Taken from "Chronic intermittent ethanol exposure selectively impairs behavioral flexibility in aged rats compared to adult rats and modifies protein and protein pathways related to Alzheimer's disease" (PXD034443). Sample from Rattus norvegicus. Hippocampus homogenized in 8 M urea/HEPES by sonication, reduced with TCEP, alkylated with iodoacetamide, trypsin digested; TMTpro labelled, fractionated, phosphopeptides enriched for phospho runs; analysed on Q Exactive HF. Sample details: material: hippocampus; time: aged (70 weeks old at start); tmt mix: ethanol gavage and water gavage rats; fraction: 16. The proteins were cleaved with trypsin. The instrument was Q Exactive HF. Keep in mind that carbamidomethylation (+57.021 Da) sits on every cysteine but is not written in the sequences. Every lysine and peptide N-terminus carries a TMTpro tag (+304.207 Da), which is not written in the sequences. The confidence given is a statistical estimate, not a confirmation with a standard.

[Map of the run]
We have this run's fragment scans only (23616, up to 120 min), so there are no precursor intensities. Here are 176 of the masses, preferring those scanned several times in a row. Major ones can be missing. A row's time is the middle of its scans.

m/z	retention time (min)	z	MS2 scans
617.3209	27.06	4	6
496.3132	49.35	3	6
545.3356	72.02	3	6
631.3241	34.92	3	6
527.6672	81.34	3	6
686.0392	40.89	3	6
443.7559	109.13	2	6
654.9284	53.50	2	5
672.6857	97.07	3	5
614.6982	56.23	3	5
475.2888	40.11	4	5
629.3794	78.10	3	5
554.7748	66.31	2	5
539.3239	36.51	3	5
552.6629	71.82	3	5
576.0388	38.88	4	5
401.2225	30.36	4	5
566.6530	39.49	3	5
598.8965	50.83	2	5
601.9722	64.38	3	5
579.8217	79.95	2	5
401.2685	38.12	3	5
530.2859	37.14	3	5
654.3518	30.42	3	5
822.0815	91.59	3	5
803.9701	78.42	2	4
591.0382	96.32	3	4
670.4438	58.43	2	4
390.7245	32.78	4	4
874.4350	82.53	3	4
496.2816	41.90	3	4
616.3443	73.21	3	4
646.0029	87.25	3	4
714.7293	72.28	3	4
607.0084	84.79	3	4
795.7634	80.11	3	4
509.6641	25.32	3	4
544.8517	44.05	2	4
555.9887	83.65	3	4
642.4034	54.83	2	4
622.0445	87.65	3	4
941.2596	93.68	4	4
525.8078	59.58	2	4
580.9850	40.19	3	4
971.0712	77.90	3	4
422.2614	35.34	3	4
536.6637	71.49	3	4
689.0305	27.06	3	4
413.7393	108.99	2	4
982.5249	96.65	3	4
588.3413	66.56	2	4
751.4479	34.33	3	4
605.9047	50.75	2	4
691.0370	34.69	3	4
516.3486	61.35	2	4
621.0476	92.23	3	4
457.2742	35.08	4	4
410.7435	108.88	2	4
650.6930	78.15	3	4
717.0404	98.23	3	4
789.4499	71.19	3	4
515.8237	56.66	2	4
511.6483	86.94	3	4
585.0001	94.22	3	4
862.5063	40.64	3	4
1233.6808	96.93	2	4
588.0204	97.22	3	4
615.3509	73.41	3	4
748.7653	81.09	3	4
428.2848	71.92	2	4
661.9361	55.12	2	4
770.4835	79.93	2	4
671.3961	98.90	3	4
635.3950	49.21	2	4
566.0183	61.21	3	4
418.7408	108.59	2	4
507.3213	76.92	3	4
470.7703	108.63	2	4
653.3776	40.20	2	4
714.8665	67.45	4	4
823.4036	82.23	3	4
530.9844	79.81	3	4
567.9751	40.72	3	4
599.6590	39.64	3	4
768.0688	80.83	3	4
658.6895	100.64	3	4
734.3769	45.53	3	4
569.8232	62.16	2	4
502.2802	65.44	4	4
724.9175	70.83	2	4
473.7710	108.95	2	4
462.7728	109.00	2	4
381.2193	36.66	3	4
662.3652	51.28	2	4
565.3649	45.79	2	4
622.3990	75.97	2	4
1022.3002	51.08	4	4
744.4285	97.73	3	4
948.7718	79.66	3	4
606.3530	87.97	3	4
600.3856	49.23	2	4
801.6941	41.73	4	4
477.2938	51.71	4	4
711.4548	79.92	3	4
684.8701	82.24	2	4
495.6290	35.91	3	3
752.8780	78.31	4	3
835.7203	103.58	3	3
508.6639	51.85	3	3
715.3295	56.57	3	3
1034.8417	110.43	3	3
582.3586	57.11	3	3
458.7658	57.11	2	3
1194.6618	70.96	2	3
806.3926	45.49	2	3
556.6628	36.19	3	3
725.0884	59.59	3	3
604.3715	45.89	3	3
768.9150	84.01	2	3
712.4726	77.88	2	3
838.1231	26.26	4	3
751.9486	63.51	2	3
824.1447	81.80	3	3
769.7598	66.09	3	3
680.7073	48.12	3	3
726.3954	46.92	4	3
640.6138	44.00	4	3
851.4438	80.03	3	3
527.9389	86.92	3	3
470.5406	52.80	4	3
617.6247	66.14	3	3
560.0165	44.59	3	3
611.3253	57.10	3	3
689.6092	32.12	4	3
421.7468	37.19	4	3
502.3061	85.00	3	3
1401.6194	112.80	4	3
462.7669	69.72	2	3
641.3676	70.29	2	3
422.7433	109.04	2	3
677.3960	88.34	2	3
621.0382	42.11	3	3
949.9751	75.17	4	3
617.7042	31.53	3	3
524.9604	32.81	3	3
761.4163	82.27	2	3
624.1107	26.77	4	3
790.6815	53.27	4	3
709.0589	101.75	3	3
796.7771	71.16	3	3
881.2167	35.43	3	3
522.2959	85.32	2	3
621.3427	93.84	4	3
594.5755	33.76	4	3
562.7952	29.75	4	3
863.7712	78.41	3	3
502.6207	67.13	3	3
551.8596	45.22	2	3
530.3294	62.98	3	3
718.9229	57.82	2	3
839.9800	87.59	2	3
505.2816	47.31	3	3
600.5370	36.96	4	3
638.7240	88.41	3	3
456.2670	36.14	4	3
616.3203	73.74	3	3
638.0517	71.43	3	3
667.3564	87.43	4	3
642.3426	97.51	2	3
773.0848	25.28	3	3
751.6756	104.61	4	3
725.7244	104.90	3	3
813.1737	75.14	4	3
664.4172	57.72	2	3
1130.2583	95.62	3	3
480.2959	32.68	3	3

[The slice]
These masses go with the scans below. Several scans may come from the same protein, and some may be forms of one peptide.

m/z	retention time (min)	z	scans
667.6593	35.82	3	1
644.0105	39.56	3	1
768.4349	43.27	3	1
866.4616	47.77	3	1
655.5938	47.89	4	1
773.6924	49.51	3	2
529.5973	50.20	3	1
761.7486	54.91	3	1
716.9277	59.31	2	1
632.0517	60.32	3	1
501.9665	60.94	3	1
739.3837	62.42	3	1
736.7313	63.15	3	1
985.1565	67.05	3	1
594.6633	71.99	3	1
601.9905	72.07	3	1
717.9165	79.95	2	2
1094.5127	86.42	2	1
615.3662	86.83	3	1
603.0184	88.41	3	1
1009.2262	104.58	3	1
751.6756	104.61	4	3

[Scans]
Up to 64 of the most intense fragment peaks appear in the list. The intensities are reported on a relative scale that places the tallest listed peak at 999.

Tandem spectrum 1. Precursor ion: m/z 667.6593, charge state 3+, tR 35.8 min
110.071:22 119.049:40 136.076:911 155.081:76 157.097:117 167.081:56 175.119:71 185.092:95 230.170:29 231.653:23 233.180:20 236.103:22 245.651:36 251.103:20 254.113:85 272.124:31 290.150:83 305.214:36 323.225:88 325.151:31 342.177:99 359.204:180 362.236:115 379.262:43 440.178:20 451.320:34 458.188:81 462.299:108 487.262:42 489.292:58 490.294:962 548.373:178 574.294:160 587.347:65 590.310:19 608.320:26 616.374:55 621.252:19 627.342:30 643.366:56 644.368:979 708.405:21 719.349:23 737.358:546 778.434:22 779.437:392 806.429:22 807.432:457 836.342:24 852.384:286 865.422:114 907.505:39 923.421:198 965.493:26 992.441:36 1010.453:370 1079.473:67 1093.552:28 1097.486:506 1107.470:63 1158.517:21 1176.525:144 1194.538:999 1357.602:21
Potential peptides: {"GQPGYPSSADYSQPSR": "99%"}
From: Protein bassoon (Bsn, O88778)
Fragment assignments: {"136.076": "imm Y", "155.081": "int. PG", "157.097": "int. PS-CO", "167.081": "int. PS-H2O", "175.119": "y1", "185.092": "int. PS", "251.103": "int. YS", "254.113": "int. PSS-H2O", "272.124": "int. PSS", "305.214": "intact tag", "342.177": "y3-NH3", "359.204": "y3", "362.236": "b1", "458.188": "int. PSSAD", "462.299": "a2", "487.262": "y4", "490.294": "b2", "574.294": "y5", "587.347": "b3", "616.374": "a4", "621.252": "int. PSSADY", "627.342": "b4-NH3", "644.368": "b4", "719.349": "y6-H2O", "737.358": "y6", "779.437": "a5", "807.432": "b5", "852.384": "y7", "923.421": "y8", "992.441": "y9-H2O", "1010.453": "y9", "1079.473": "y10-H2O", "1097.486": "y10", "1176.525": "y11-H2O", "1194.538": "y11", "1357.602": "y12"}

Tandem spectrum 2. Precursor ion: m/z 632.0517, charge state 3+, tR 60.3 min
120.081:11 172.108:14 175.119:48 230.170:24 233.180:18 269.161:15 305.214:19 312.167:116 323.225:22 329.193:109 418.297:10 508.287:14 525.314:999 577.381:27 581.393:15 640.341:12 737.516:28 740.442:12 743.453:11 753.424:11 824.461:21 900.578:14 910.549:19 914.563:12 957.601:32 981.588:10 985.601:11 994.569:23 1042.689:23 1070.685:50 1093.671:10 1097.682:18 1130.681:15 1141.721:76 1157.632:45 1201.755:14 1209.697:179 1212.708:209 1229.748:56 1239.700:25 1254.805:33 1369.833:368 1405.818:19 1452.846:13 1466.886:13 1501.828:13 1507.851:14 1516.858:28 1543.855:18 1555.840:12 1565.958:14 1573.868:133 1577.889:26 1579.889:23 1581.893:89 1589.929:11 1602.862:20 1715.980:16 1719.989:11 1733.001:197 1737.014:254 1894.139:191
Potential peptides: {"KYGLALDPVPGR": "99%"}
From: Protein bassoon (Bsn, O88778)
Fragment assignments: {"175.119": "y1", "305.214": "intact tag", "312.167": "y3-NH3", "329.193": "y3", "508.287": "y5-NH3", "525.314": "y5", "640.341": "y6", "737.516": "b1", "753.424": "y7", "824.461": "y8", "900.578": "b2", "957.601": "b3", "994.569": "y10", "1042.689": "a4", "1070.685": "b4", "1141.721": "b5", "1157.632": "y11", "1254.805": "b6", "1369.833": "b7", "1466.886": "b8", "1565.958": "b9", "1894.139": "p"}

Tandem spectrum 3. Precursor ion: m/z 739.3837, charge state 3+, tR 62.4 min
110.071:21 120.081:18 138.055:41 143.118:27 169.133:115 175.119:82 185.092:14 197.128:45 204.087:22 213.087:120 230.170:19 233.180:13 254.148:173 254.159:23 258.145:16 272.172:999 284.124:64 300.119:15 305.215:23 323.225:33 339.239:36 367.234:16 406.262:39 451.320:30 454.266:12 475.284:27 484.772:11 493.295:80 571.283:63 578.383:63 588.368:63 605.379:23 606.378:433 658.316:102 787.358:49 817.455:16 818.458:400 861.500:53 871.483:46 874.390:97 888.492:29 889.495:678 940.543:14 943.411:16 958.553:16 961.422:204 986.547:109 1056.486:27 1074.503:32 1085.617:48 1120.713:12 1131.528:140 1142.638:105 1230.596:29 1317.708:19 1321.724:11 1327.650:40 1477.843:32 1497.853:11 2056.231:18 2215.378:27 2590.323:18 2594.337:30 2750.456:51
Potential peptides: {"TSLPDAPVGISSESPSDPR": "99%"}
From: RCG51505, isoform CRA_a (Palm3, A6IYB5)
Fragment assignments: {"169.133": "int. PV-CO", "175.119": "y1", "185.092": "int. SP", "197.128": "int. PV", "213.087": "int. PD", "254.148": "int. PVG", "258.145": "int. GIS", "272.172": "y2", "284.124": "int. PDA", "300.119": "int. PSD", "305.215": "intact tag", "367.234": "int. PVGI", "406.262": "b1", "454.266": "int. PVGIS", "475.284": "b2-H2O", "493.295": "b2", "571.283": "y5", "578.383": "a3", "588.368": "b3-H2O", "606.378": "b3", "658.316": "y6", "787.358": "y7", "818.458": "b5", "861.500": "a6", "871.483": "b6-H2O", "874.390": "y8", "889.495": "b6", "943.411": "y9-H2O", "958.553": "a7", "961.422": "y9", "986.547": "b7", "1056.486": "y10-H2O", "1074.503": "y10", "1085.617": "b8", "1131.528": "y11", "1142.638": "b9", "1230.596": "y12", "1327.650": "y13"}

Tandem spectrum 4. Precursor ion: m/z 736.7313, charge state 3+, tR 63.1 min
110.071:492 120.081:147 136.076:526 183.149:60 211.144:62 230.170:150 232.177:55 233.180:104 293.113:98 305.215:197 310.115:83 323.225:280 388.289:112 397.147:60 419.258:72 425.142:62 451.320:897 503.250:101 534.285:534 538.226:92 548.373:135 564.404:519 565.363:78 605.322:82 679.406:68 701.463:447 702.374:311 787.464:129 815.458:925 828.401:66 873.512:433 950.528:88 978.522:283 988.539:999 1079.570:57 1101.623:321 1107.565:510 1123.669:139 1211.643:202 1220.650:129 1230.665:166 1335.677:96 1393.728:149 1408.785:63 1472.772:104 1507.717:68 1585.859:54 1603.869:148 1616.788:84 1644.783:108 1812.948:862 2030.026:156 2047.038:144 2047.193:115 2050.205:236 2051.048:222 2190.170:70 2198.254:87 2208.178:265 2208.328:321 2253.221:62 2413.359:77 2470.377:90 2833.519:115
Potential peptides: {"NDAPLYEIN(deam)GDHLK": "99%"}
From: Glypican 4 (Gpc4, Q642B0)
Fragment assignments: {"110.071": "imm H", "136.076": "imm Y", "183.149": "int. PL-CO", "211.144": "int. PL", "293.113": "int. YE", "305.215": "intact tag", "310.115": "int. GDH", "419.258": "b1", "425.142": "int. N(deam)GDH", "451.320": "y1", "503.250": "int. PLYE", "534.285": "b2", "564.404": "y2", "605.322": "b3", "701.463": "y3", "702.374": "b4", "787.464": "a5", "815.458": "b5", "873.512": "y5", "950.528": "a6", "978.522": "b6", "988.539": "y6", "1079.570": "a7", "1101.623": "y7", "1107.565": "b7", "1220.650": "b8", "1230.665": "y8", "1335.677": "b9", "1393.728": "y9", "1507.717": "b11", "1585.859": "y11-H2O", "1603.869": "y11", "1616.788": "a12", "1644.783": "b12", "2208.178": "p"}

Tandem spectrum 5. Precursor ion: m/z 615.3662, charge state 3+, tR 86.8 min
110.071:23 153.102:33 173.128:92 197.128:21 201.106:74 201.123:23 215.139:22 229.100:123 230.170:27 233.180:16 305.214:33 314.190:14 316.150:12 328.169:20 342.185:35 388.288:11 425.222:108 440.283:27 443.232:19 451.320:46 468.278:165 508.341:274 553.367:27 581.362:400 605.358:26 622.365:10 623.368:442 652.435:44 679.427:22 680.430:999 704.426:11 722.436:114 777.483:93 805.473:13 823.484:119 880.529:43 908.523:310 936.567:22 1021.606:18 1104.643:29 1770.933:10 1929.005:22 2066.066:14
Potential peptides: {"YIVPMITVDGK": "99%"}
From: Aldo-keto reductase family 1 member A1 (Akr1a1, P51635)
Fragment assignments: {"173.128": "int. TV-CO", "197.128": "int. VP", "201.106": "int. PM-CO", "201.123": "int. TV", "215.139": "int. IT", "229.100": "int. PM", "305.214": "intact tag", "316.150": "int. TVD", "328.169": "int. VPM", "342.185": "int. PMI", "440.283": "a1", "443.232": "int. PMIT", "451.320": "y1", "468.278": "b1", "508.341": "y2", "553.367": "a2", "581.362": "b2", "605.358": "y3-H2O", "623.368": "y3", "652.435": "a3", "680.430": "b3", "704.426": "y4-H2O", "722.436": "y4", "777.483": "b4", "805.473": "y5-H2O", "823.484": "y5", "880.529": "a5", "908.523": "b5", "936.567": "y6", "1021.606": "b6", "1104.643": "b7-H2O"}

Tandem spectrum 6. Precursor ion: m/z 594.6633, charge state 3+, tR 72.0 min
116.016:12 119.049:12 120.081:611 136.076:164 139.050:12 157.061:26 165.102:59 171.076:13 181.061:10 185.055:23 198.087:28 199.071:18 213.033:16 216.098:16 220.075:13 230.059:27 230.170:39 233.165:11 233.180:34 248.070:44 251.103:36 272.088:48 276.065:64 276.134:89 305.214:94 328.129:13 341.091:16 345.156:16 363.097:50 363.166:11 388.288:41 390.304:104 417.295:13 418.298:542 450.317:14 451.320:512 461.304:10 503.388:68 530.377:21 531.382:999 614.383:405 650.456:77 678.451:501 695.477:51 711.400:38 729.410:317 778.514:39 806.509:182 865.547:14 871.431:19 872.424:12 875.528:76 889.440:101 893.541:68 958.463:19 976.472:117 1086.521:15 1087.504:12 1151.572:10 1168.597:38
Potential peptides: {"LIFQSCDYK": "99%"}
From: Ankyrin repeat and sterile alpha motif domain-containing protein 1B (Anks1b, P0C6S7)
Fragment assignments: {"120.081": "imm F", "136.076": "imm Y", "198.087": "int. QS-H2O", "216.098": "int. QS", "220.075": "int. SC-CO", "230.059": "int. SC-H2O", "248.070": "int. SC", "276.065": "int. CD", "276.134": "int. FQ", "305.214": "intact tag", "345.156": "int. FQS-H2O", "363.097": "int. SCD", "363.166": "int. FQS", "390.304": "a1", "418.298": "b1", "451.320": "y1", "503.388": "a2", "531.382": "b2", "614.383": "y2", "650.456": "a3", "678.451": "b3", "711.400": "y3-H2O", "729.410": "y3", "778.514": "a4", "806.509": "b4", "865.547": "a5", "871.431": "y4-H2O", "875.528": "b5-H2O", "889.440": "y4", "893.541": "b5", "958.463": "y5-H2O", "976.472": "y5", "1086.521": "y6-H2O", "1087.504": "y6-NH3", "1151.572": "b7-NH3", "1168.597": "b7"}

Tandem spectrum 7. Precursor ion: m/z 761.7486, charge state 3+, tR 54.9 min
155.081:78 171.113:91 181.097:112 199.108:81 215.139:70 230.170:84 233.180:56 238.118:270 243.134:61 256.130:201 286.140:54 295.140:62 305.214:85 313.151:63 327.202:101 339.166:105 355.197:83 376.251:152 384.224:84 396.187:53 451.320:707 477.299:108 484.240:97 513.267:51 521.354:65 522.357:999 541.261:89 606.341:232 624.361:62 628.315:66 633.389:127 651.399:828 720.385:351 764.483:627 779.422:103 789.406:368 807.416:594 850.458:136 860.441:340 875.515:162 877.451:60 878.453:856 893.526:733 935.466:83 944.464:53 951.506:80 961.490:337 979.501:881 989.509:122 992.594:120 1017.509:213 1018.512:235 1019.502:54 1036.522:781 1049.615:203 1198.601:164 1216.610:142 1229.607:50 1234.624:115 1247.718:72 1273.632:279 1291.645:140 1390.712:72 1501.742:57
Potential peptides: {"ATENSATGPTGVELEAK": "99%"}
From: RCG51505, isoform CRA_a (Palm3, A6IYB5)
Fragment assignments: {"155.081": "int. GP", "171.113": "int. PT-CO", "181.097": "int. PT-H2O", "199.108": "int. PT", "215.139": "int. EL-CO", "238.118": "int. TGP-H2O", "243.134": "int. EL", "256.130": "int. TGP", "286.140": "int. GVE", "305.214": "intact tag", "313.151": "int. GPTG", "355.197": "int. PTGV", "376.251": "b1", "451.320": "y1", "477.299": "b2", "484.240": "int. PTGVE", "522.357": "y2", "606.341": "b3", "624.361": "y9++", "633.389": "y3-H2O", "651.399": "y3", "720.385": "b4", "764.483": "y4", "779.422": "a5", "789.406": "b5-H2O", "807.416": "b5", "850.458": "a6", "860.441": "b6-H2O", "875.515": "y5-H2O", "878.453": "b6", "893.526": "y5", "951.506": "a7", "961.490": "b7-H2O", "979.501": "b7", "992.594": "y6", "1018.512": "b8-H2O", "1019.502": "b8-NH3", "1036.522": "b8", "1049.615": "y7", "1216.610": "b10-H2O", "1234.624": "b10", "1247.718": "y9", "1273.632": "b11-H2O", "1291.645": "b11", "1390.712": "b12", "1501.742": "b13-H2O"}

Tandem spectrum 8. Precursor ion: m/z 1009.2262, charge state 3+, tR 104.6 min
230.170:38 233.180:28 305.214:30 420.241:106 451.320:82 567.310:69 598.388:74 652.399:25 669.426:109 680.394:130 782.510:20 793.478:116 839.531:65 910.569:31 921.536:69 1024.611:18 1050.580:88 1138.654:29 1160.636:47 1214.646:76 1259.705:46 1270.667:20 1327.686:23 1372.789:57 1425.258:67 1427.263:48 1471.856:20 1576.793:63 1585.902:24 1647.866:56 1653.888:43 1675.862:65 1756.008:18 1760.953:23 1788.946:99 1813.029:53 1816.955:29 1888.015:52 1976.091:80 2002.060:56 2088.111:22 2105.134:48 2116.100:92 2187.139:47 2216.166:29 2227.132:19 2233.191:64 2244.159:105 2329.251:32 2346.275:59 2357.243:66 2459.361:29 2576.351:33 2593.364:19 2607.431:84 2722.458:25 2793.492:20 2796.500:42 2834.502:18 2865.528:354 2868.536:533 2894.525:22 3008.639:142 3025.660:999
Potential peptides: not identified

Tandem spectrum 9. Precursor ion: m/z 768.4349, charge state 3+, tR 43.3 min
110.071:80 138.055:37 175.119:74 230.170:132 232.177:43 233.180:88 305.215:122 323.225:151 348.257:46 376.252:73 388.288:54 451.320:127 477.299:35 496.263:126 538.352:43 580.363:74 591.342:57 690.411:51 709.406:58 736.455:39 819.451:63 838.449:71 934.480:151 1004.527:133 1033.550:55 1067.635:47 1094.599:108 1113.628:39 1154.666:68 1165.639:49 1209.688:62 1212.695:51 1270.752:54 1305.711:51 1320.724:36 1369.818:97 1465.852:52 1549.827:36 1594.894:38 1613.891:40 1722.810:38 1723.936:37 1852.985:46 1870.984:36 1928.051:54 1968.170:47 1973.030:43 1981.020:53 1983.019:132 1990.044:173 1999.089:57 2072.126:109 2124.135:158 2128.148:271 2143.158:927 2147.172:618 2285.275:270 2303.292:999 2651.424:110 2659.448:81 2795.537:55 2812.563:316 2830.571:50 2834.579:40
Potential peptides: {"ATNVEDVKEEEK": "99%"}
From: 1-phosphatidylinositol 4,5-bisphosphate phosphodiesterase beta-3 (Plcb3, Q99JE6)
Fragment assignments: {"305.215": "intact tag", "348.257": "a1", "376.252": "b1", "451.320": "y1", "477.299": "b2", "580.363": "y2", "591.342": "b3", "690.411": "b4", "709.406": "y3", "819.451": "b5", "838.449": "y4", "934.480": "b6", "1033.550": "b7", "1270.752": "y5", "1369.818": "y6", "1465.852": "b8", "1594.894": "b9", "1613.891": "y8", "1723.936": "b10", "1852.985": "b11", "1928.051": "y11", "2303.292": "p"}

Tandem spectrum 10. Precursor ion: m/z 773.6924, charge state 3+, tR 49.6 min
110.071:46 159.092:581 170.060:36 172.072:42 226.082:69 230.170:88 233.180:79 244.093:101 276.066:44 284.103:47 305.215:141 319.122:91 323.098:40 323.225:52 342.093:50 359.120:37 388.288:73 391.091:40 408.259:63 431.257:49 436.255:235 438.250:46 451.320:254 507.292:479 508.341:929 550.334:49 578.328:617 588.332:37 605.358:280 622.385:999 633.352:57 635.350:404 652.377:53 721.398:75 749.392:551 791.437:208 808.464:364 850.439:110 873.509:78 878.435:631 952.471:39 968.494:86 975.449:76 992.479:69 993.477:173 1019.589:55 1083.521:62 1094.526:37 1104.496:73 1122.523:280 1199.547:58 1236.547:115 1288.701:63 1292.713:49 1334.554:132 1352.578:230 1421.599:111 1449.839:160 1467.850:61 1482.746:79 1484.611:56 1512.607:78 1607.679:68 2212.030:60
Potential peptides: {"MAAGNENEDDCWNGK": "99%"}
From: Glypican 4 (Gpc4, Q642B0)
Fragment assignments: {"159.092": "imm W", "172.072": "int. GN", "226.082": "int. NE-H2O", "244.093": "int. NE", "276.066": "int. DC", "305.215": "intact tag", "359.120": "int. NED", "391.091": "int. DDC", "408.259": "a1", "436.255": "b1", "451.320": "y1", "507.292": "b2", "508.341": "y2", "550.334": "a3", "578.328": "b3", "605.358": "y3-NH3", "622.385": "y3", "635.350": "b4", "721.398": "a5", "749.392": "b5", "791.437": "y4-NH3", "808.464": "y4", "850.439": "a6", "878.435": "b6", "968.494": "y5", "975.449": "b7-NH3", "992.479": "b7", "1083.521": "y6", "1104.496": "b8-NH3", "1236.547": "b9", "1334.554": "b10-NH3"}

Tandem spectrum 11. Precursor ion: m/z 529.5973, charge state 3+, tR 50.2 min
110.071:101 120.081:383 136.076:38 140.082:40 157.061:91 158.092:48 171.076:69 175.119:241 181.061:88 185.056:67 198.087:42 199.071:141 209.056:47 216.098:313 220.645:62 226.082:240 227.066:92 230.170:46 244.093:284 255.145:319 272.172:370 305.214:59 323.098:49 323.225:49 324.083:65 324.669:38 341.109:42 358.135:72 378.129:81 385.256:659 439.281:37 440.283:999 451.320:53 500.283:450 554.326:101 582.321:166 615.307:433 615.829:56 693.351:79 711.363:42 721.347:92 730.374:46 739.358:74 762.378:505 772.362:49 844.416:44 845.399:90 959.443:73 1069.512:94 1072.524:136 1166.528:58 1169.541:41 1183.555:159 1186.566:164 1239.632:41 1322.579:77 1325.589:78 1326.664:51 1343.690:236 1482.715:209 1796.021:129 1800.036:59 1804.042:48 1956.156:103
Potential peptides: {"NENYFDDIPR": "98%"}
From: Ankyrin repeat and sterile alpha motif domain-containing protein 1B (Anks1b, P0C6S7)
Fragment assignments: {"120.081": "imm F", "136.076": "imm Y", "158.092": "y1-NH3", "175.119": "y1", "255.145": "y2-NH3", "272.172": "y2", "305.214": "intact tag", "378.129": "int. FDD", "385.256": "y3", "500.283": "y4", "615.307": "y5", "762.378": "y6"}

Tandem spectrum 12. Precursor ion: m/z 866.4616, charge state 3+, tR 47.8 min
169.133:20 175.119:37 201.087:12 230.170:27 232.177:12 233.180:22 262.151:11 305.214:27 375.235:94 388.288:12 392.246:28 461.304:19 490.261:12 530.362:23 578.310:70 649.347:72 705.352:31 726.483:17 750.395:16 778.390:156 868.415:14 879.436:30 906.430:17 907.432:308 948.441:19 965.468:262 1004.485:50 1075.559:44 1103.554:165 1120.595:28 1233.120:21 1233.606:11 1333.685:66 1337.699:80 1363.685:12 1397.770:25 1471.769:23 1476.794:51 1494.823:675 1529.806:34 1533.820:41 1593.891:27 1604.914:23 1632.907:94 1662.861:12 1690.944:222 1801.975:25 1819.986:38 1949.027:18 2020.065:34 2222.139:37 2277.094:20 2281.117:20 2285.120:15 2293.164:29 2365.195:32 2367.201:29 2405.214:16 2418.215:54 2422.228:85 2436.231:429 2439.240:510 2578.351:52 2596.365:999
Potential peptides: {"SGEAEEPVPKPYSQDLSR": "99%"}
From: Protein bassoon (Bsn, O88778)
Fragment assignments: {"175.119": "y1", "201.087": "int. EA", "262.151": "y2", "305.214": "intact tag", "375.235": "y3", "392.246": "b1", "490.261": "y4", "530.362": "int. PK", "578.310": "b3", "649.347": "b4", "705.352": "y6", "726.483": "int. PVPK", "750.395": "a5", "778.390": "b5", "868.415": "y7", "879.436": "a6", "907.432": "b6", "948.441": "y8-NH3", "965.468": "y8", "1004.485": "b7", "1075.559": "a8", "1103.554": "b8", "1397.770": "y9", "1494.823": "y10", "1593.891": "y11", "1604.914": "a10", "1632.907": "b10", "1690.944": "y12", "1801.975": "y13-H2O", "1819.986": "y13", "1949.027": "y14", "2020.065": "y15"}

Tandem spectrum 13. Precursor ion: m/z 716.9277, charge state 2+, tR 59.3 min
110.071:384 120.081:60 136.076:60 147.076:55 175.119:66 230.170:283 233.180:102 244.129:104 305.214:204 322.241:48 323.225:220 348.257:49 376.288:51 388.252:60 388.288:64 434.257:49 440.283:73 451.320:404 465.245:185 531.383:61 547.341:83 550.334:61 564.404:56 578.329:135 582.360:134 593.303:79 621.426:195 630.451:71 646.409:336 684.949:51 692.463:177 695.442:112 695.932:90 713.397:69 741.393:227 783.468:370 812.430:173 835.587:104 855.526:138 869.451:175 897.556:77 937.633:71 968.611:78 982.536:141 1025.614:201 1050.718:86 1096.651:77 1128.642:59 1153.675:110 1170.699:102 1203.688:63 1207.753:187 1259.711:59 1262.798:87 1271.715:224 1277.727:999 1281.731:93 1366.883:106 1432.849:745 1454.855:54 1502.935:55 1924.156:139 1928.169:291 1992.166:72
Potential peptides: {"CLYAGIK": "99%"}
From: Glutamine synthetase (Glul, P09606)
Fragment assignments: {"136.076": "imm Y", "305.214": "intact tag", "451.320": "y1", "465.245": "b1", "550.334": "a2", "564.404": "y2", "578.329": "b2", "621.426": "y3", "692.463": "y4", "713.397": "a3", "741.393": "b3", "812.430": "b4", "855.526": "y5", "869.451": "b5", "968.611": "y6", "982.536": "b6", "1432.849": "p"}

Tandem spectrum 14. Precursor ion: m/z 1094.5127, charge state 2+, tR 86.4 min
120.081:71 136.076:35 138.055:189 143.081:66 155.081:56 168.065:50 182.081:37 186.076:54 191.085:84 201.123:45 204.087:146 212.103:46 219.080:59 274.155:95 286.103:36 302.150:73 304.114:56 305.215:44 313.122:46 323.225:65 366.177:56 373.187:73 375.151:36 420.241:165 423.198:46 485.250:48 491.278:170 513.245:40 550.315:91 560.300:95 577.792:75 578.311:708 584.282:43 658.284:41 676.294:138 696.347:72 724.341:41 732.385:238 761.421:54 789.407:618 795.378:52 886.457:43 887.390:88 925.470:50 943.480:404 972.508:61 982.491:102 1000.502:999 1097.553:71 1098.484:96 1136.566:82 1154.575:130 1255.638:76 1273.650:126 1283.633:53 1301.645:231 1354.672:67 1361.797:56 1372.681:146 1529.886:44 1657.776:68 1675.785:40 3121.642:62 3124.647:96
Potential peptides: {"DASPGGPGGPGFASTDISMY": "99%"}
From: Voltage-dependent calcium channel gamma-8 subunit (Cacng8, Q8VHW5)
Fragment assignments: {"120.081": "imm F", "136.076": "imm Y", "155.081": "int. PG", "182.081": "y1", "191.085": "int. SM-CO", "201.123": "int. IS", "212.103": "int. PGG", "219.080": "int. SM", "286.103": "int. STD-H2O", "302.150": "int. PGF", "304.114": "int. STD", "305.215": "intact tag", "313.122": "y2", "366.177": "int. PGGPG", "373.187": "int. PGFA", "375.151": "int. ASTD", "420.241": "b1", "423.198": "int. PGGPGG", "491.278": "b2", "513.245": "int. PGGPGF", "550.315": "a3", "560.300": "b3-H2O", "578.311": "b3", "732.385": "b5", "789.407": "b6", "886.457": "b7", "887.390": "y8", "925.470": "b8-H2O", "943.480": "b8", "972.508": "a9", "982.491": "b9-H2O", "1000.502": "b9", "1097.553": "b10", "1136.566": "b11-H2O", "1154.575": "b11", "1273.650": "a12", "1283.633": "b12-H2O", "1301.645": "b12", "1354.672": "b13-H2O", "1372.681": "b13", "1657.776": "b16-H2O", "1675.785": "b16"}

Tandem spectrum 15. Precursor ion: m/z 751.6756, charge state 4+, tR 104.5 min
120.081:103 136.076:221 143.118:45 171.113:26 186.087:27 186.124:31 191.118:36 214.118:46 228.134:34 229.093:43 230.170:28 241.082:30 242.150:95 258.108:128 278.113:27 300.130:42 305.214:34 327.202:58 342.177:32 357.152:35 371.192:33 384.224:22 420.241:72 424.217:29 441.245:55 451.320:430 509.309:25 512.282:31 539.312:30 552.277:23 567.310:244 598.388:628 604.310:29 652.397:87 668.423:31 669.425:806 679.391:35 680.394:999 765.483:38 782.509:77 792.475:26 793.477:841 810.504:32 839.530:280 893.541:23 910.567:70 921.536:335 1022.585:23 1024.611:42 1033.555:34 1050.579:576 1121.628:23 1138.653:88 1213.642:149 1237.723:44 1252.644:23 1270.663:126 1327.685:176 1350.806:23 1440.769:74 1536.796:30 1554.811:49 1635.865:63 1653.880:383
Potential peptides: {"DFLLQEYGGLNVLVNNAGIAFK": "99%"}
From: Carbonyl reductase [NADPH] 1 (Cbr1, P47727)
Fragment assignments: {"120.081": "imm F", "136.076": "imm Y", "143.118": "int. GL-CO", "171.113": "int. GL", "186.087": "int. NA", "186.124": "int. NV-CO", "214.118": "int. NV", "228.134": "int. LN", "229.093": "int. NN", "242.150": "int. LQ", "258.108": "int. QE", "278.113": "int. YGG", "300.130": "int. NNA", "305.214": "intact tag", "327.202": "int. LNV", "342.177": "int. GGLN", "357.152": "int. NNAG", "371.192": "int. LQE", "384.224": "int. GLNV", "420.241": "b1", "441.245": "int. LVNN", "451.320": "y1", "539.312": "a2", "567.310": "b2", "598.388": "y2", "652.397": "a3", "669.425": "y3", "680.394": "b3", "765.483": "y4-NH3", "782.509": "y4", "793.477": "b4", "839.530": "y5", "893.541": "y6-NH3", "910.567": "y6", "921.536": "b5", "1022.585": "a6", "1024.611": "y7", "1033.555": "b6-NH3", "1050.579": "b6", "1121.628": "y8-NH3", "1138.653": "y8", "1213.642": "b7", "1237.723": "y9", "1252.644": "b8-H2O", "1270.663": "b8", "1327.685": "b9", "1350.806": "y10", "1440.769": "b10", "1536.796": "b11-H2O", "1554.811": "b11", "1635.865": "b12-H2O", "1653.880": "b12"}

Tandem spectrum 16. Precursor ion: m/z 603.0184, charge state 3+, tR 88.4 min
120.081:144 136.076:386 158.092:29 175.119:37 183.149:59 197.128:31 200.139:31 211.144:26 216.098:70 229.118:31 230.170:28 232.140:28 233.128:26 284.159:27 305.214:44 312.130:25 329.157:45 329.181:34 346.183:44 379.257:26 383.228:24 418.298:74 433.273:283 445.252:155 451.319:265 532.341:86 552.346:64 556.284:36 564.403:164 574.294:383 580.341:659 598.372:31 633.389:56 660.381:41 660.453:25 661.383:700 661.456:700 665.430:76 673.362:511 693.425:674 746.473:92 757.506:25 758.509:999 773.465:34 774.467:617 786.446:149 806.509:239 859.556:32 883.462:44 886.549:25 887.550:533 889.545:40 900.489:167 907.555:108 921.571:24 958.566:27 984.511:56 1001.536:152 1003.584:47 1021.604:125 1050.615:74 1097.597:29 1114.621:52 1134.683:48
Potential peptides: {"QFLLTNLVEVNGR": "99%"}
From: sn-1-specific diacylglycerol lipase ABHD11 (Abhd11, A0A8I6AS56)
Fragment assignments: {"120.081": "imm F", "158.092": "y1-NH3", "175.119": "y1", "216.098": "int. TN", "229.118": "int. VE", "232.140": "y2", "305.214": "intact tag", "329.157": "y3-NH3", "329.181": "int. LTN", "346.183": "y3", "433.273": "b1", "445.252": "y4", "552.346": "a2", "556.284": "y5-H2O", "574.294": "y5", "580.341": "b2", "665.430": "a3", "673.362": "y6", "693.425": "b3", "786.446": "y7", "806.509": "b4", "883.462": "y8-NH3", "889.545": "b5-H2O", "900.489": "y8", "907.555": "b5", "984.511": "y9-NH3", "1001.536": "y9", "1003.584": "b6-H2O", "1021.604": "b6", "1097.597": "y10-NH3", "1114.621": "y10", "1134.683": "b7"}
Apparently also in the isolation window: LNEILYPPLK, 3+, precursor 603.38. Ions: y1 451.319, b2 532.341, y2 564.403, b3 661.383, y3 661.456, y4 758.509, b4 774.467, b5 887.550, y5 921.571, b6 1050.615

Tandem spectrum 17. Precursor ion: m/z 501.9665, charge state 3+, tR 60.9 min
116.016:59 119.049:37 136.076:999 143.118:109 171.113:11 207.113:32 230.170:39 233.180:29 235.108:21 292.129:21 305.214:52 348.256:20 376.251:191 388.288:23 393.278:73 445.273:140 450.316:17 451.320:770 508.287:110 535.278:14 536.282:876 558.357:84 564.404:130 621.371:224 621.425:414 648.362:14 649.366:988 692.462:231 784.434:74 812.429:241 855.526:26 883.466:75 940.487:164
Compared with scan 13, this peptide measures about 71.04 Da heavier. Recurring here: that scan's y1, y2, y3, y4 and y5. Shifted by that mass: scan 13's b1 to 536.282 (b2 here), b2 to 649.366 (b3 here), b3 to 812.429 (b4 here), b4 to 883.466 (b5 here), b5 to 940.487 (b6 here).
Potential peptides: {"ACLYAGIK": "99%"}
From: Glutamine synthetase (Glul, P09606)
Fragment assignments: {"136.076": "imm Y", "143.118": "int. GI-CO", "171.113": "int. GI", "207.113": "int. YA-CO", "235.108": "int. YA", "292.129": "int. YAG", "305.214": "intact tag", "348.256": "a1", "376.251": "b1", "451.320": "y1", "508.287": "a2", "536.282": "b2", "564.404": "y2", "621.371": "a3", "621.425": "y3", "649.366": "b3", "692.462": "y4", "784.434": "a4", "812.429": "b4", "855.526": "y5", "883.466": "b5", "940.487": "b6"}

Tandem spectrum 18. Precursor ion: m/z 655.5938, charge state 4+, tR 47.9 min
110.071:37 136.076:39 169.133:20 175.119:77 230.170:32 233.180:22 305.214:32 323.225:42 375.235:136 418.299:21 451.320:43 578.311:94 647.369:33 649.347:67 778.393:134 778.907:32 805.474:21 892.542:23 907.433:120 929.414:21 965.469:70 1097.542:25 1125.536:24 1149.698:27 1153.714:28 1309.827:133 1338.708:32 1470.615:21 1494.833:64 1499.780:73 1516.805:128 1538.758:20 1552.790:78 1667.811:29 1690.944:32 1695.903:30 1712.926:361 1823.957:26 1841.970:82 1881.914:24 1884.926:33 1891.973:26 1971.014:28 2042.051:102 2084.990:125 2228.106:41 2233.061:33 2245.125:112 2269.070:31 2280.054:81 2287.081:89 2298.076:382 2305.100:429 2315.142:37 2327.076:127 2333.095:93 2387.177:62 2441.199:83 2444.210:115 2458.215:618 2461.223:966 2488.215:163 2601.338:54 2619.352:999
Against scan 12, the neutral mass is about 21.98 Da heavier. The peaks in common include scan 12's b3, b4, b5, y1, y3, y8, y10 and y12. Moved by the same mass: scan 12's b6 to 929.414, b8 to 1125.536, y13 to 1841.970, y14 to 1971.014, y15 to 2042.051.
Potential peptides: {"SGEAEEPVPKPYSQDLSR with a sodium ion in place of a proton (+21.982 Da) (unlocalised)": "90%"}
From: Protein bassoon (Bsn, O88778)
Fragment assignments: {"136.076": "imm Y", "175.119": "y1", "305.214": "intact tag", "375.235": "y3", "578.311": "b3", "649.347": "b4", "778.393": "b5", "929.414": "b6", "965.469": "y8", "1097.542": "a8", "1125.536": "b8", "1494.833": "y10", "1690.944": "y12", "1823.957": "y13-H2O", "1841.970": "y13", "1971.014": "y14", "2042.051": "y15", "2228.106": "y17", "2245.125": "b15", "2619.352": "p"}

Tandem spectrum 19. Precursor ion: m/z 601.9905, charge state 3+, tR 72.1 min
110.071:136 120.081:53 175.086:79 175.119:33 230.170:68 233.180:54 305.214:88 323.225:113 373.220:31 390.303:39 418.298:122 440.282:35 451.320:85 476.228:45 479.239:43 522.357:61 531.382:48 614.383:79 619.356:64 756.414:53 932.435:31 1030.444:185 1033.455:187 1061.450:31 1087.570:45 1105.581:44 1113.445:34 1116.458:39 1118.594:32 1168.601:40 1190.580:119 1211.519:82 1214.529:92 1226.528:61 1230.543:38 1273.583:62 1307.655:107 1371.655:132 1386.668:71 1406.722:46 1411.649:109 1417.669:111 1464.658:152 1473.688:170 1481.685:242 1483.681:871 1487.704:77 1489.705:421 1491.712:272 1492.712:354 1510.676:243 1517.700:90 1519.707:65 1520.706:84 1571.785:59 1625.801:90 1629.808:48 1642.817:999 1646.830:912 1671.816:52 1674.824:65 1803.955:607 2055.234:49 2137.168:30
Potential peptides: {"LIFQSCDYK with a sodium ion in place of a proton (+21.982 Da) (unlocalised)": "30%"}
From: Ankyrin repeat and sterile alpha motif domain-containing protein 1B (Anks1b, P0C6S7), if the peptide is right
Fragment assignments: {"120.081": "imm F", "305.214": "intact tag", "390.303": "a1", "418.298": "b1", "451.320": "y1", "531.382": "b2", "614.383": "y2", "1190.580": "b7", "1273.583": "y7", "1386.668": "y8", "1803.955": "p"}

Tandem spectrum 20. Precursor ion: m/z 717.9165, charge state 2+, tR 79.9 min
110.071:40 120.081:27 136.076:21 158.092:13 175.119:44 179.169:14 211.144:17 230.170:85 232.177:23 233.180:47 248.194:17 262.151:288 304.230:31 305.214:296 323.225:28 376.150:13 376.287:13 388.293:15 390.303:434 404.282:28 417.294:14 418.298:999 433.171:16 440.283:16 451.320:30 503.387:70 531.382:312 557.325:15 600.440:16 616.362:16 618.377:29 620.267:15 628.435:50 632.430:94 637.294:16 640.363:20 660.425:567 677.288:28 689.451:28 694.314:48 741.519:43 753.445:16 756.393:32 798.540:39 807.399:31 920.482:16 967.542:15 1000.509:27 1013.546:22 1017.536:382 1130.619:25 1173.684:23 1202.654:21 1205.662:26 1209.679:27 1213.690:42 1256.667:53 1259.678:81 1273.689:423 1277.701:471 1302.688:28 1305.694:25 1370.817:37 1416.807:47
Potential peptides: {"LPLLGPYDSR": "99%"}
From: Histone deacetylase (Hdac5, A0A8I6G4R8)
Fragment assignments: {"136.076": "imm Y", "158.092": "y1-NH3", "175.119": "y1", "211.144": "int. PL", "262.151": "y2", "305.214": "intact tag", "376.150": "int. PYD", "390.303": "a1", "418.298": "b1", "433.171": "int. GPYD", "600.440": "a3", "620.267": "y5-NH3", "628.435": "b3", "637.294": "y5", "677.288": "y6-NH3", "694.314": "y6", "741.519": "b4", "798.540": "b5", "807.399": "y7", "920.482": "y8", "1000.509": "y9-NH3", "1017.536": "y9", "1173.684": "b8"}

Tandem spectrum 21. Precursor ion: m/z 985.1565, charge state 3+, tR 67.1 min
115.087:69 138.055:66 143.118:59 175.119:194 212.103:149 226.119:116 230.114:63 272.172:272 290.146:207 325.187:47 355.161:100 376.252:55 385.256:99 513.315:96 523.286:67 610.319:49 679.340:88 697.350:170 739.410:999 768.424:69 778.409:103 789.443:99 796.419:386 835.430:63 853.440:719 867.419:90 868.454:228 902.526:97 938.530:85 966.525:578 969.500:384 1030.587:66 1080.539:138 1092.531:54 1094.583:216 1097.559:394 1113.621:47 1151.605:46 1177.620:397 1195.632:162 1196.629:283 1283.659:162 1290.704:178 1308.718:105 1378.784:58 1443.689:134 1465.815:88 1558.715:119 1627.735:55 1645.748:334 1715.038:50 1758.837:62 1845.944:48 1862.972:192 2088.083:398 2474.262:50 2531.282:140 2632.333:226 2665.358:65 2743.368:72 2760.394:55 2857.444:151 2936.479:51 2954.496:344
Potential peptides: {"AM(ox)SSVGIQTISDCSVQTEPEQLPR": "99%"}
From: Protein bassoon (Bsn, O88778)
Fragment assignments: {"175.119": "y1", "212.103": "int. QT-H2O", "230.114": "int. QT", "272.172": "y2", "355.161": "int. PEQ", "376.252": "b1", "385.256": "y3", "513.315": "y4", "523.286": "b2", "610.319": "b3", "679.340": "b4-H2O", "697.350": "b4", "739.410": "y6", "768.424": "a5", "778.409": "b5-H2O", "789.443": "b6-CH4SO", "796.419": "b5", "835.430": "b6-H2O", "853.440": "b6", "868.454": "y7", "902.526": "b7-CH4SO", "938.530": "a7", "966.525": "b7", "969.500": "y8", "1030.587": "b8-CH4SO", "1080.539": "y9-NH3", "1094.583": "b8", "1097.559": "y9", "1177.620": "b9-H2O", "1195.632": "b9", "1196.629": "y10", "1283.659": "y11", "1290.704": "b10-H2O", "1308.718": "b10", "1443.689": "y12", "1558.715": "y13", "1627.735": "y14-H2O", "1645.748": "y14", "1758.837": "y15"}

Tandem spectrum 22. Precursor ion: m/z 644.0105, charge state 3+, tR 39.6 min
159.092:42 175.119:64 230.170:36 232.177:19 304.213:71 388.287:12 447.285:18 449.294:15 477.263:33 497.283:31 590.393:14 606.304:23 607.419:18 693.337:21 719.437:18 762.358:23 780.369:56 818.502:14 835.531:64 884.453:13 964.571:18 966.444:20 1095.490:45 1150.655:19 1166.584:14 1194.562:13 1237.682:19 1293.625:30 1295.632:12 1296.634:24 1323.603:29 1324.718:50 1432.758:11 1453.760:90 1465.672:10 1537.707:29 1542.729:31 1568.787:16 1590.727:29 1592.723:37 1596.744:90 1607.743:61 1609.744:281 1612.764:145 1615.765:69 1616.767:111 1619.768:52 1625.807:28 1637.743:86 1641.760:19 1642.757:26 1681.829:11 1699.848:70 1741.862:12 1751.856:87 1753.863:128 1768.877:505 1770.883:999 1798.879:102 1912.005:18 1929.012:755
Potential peptides: {"GDESSWEVEKR": "99%"}
From: RCG51505, isoform CRA_a (Palm3, A6IYB5)
Fragment assignments: {"159.092": "imm W", "175.119": "y1", "304.213": "y2++", "477.263": "b2", "590.393": "y2-NH3", "606.304": "b3", "607.419": "y2", "693.337": "b4", "719.437": "y3-NH3", "762.358": "b5-H2O", "780.369": "b5", "818.502": "y4-NH3", "835.531": "y4", "964.571": "y5", "966.444": "b6", "1095.490": "b7", "1150.655": "y6", "1194.562": "b8", "1237.682": "y7", "1323.603": "b9", "1324.718": "y8", "1453.760": "y9", "1568.787": "y10"}

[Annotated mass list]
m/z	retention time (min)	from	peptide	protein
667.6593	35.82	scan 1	GQPGYPSSADYSQPSR	Bsn
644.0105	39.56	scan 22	GDESSWEVEKR	Palm3
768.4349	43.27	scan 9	ATNVEDVKEEEK	Plcb3
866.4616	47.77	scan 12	SGEAEEPVPKPYSQDLSR	Bsn
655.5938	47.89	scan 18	SGEAEEPVPKPYSQDLSR plus a sodium ion in place of a proton (+21.982 Da), site not determined	Bsn
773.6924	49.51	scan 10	MAAGNENEDDCWNGK	Gpc4
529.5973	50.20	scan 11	NENYFDDIPR	Anks1b
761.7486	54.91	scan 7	ATENSATGPTGVELEAK	Palm3
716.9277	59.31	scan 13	CLYAGIK	Glul
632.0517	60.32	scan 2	KYGLALDPVPGR	Bsn
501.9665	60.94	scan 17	ACLYAGIK	Glul
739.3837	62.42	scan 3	TSLPDAPVGISSESPSDPR	Palm3
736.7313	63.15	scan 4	NDAPLYEIN(deam)GDHLK	Gpc4
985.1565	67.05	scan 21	AM(ox)SSVGIQTISDCSVQTEPEQLPR	Bsn
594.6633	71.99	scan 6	LIFQSCDYK	Anks1b
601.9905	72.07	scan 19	LIFQSCDYK plus a sodium ion in place of a proton (+21.982 Da), site not determined (only a guess)	Anks1b, if the peptide is right
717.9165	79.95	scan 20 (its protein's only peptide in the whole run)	LPLLGPYDSR	Hdac5 (rests on one peptide)
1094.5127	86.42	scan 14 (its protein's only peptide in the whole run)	DASPGGPGGPGFASTDISMY	Cacng8 (rests on one peptide)
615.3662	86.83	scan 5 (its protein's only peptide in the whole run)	YIVPMITVDGK	Akr1a1 (rests on one peptide)
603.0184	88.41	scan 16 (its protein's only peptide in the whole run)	QFLLTNLVEVNGR	Abhd11 (rests on one peptide)
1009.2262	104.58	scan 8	not assigned	-
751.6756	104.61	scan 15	DFLLQEYGGLNVLVNNAGIAFK	Cbr1

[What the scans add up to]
- Scans 1, 2, 12, 18 and 21: 4 peptides of Protein bassoon (Bsn, O88778). These scans cover residues 655-672, 1686-1697, 2654-2677 and 3690-3705 of its 3938 residues.
- Scans 3, 7 and 22: 3 peptides of RCG51505, isoform CRA_a (Palm3, A6IYB5). These scans cover residues 157-175, 237-253 and 393-403 of its 733 residues.
- Scans 4 and 10: 2 peptides of Glypican 4 (Gpc4, Q642B0). These scans cover residues 45-58 and 413-427 of its 557 residues.
- Scans 6 and 11: 2 peptides of Ankyrin repeat and sterile alpha motif domain-containing protein 1B (Anks1b, P0C6S7). These scans cover residues 1004-1013 and 1055-1063 of its 1260 residues. Scan 19 may belong here too.
- Scans 13 and 17: 2 peptides of Glutamine synthetase (Glul, P09606). These scans cover residues 182-189 of its 373 residues.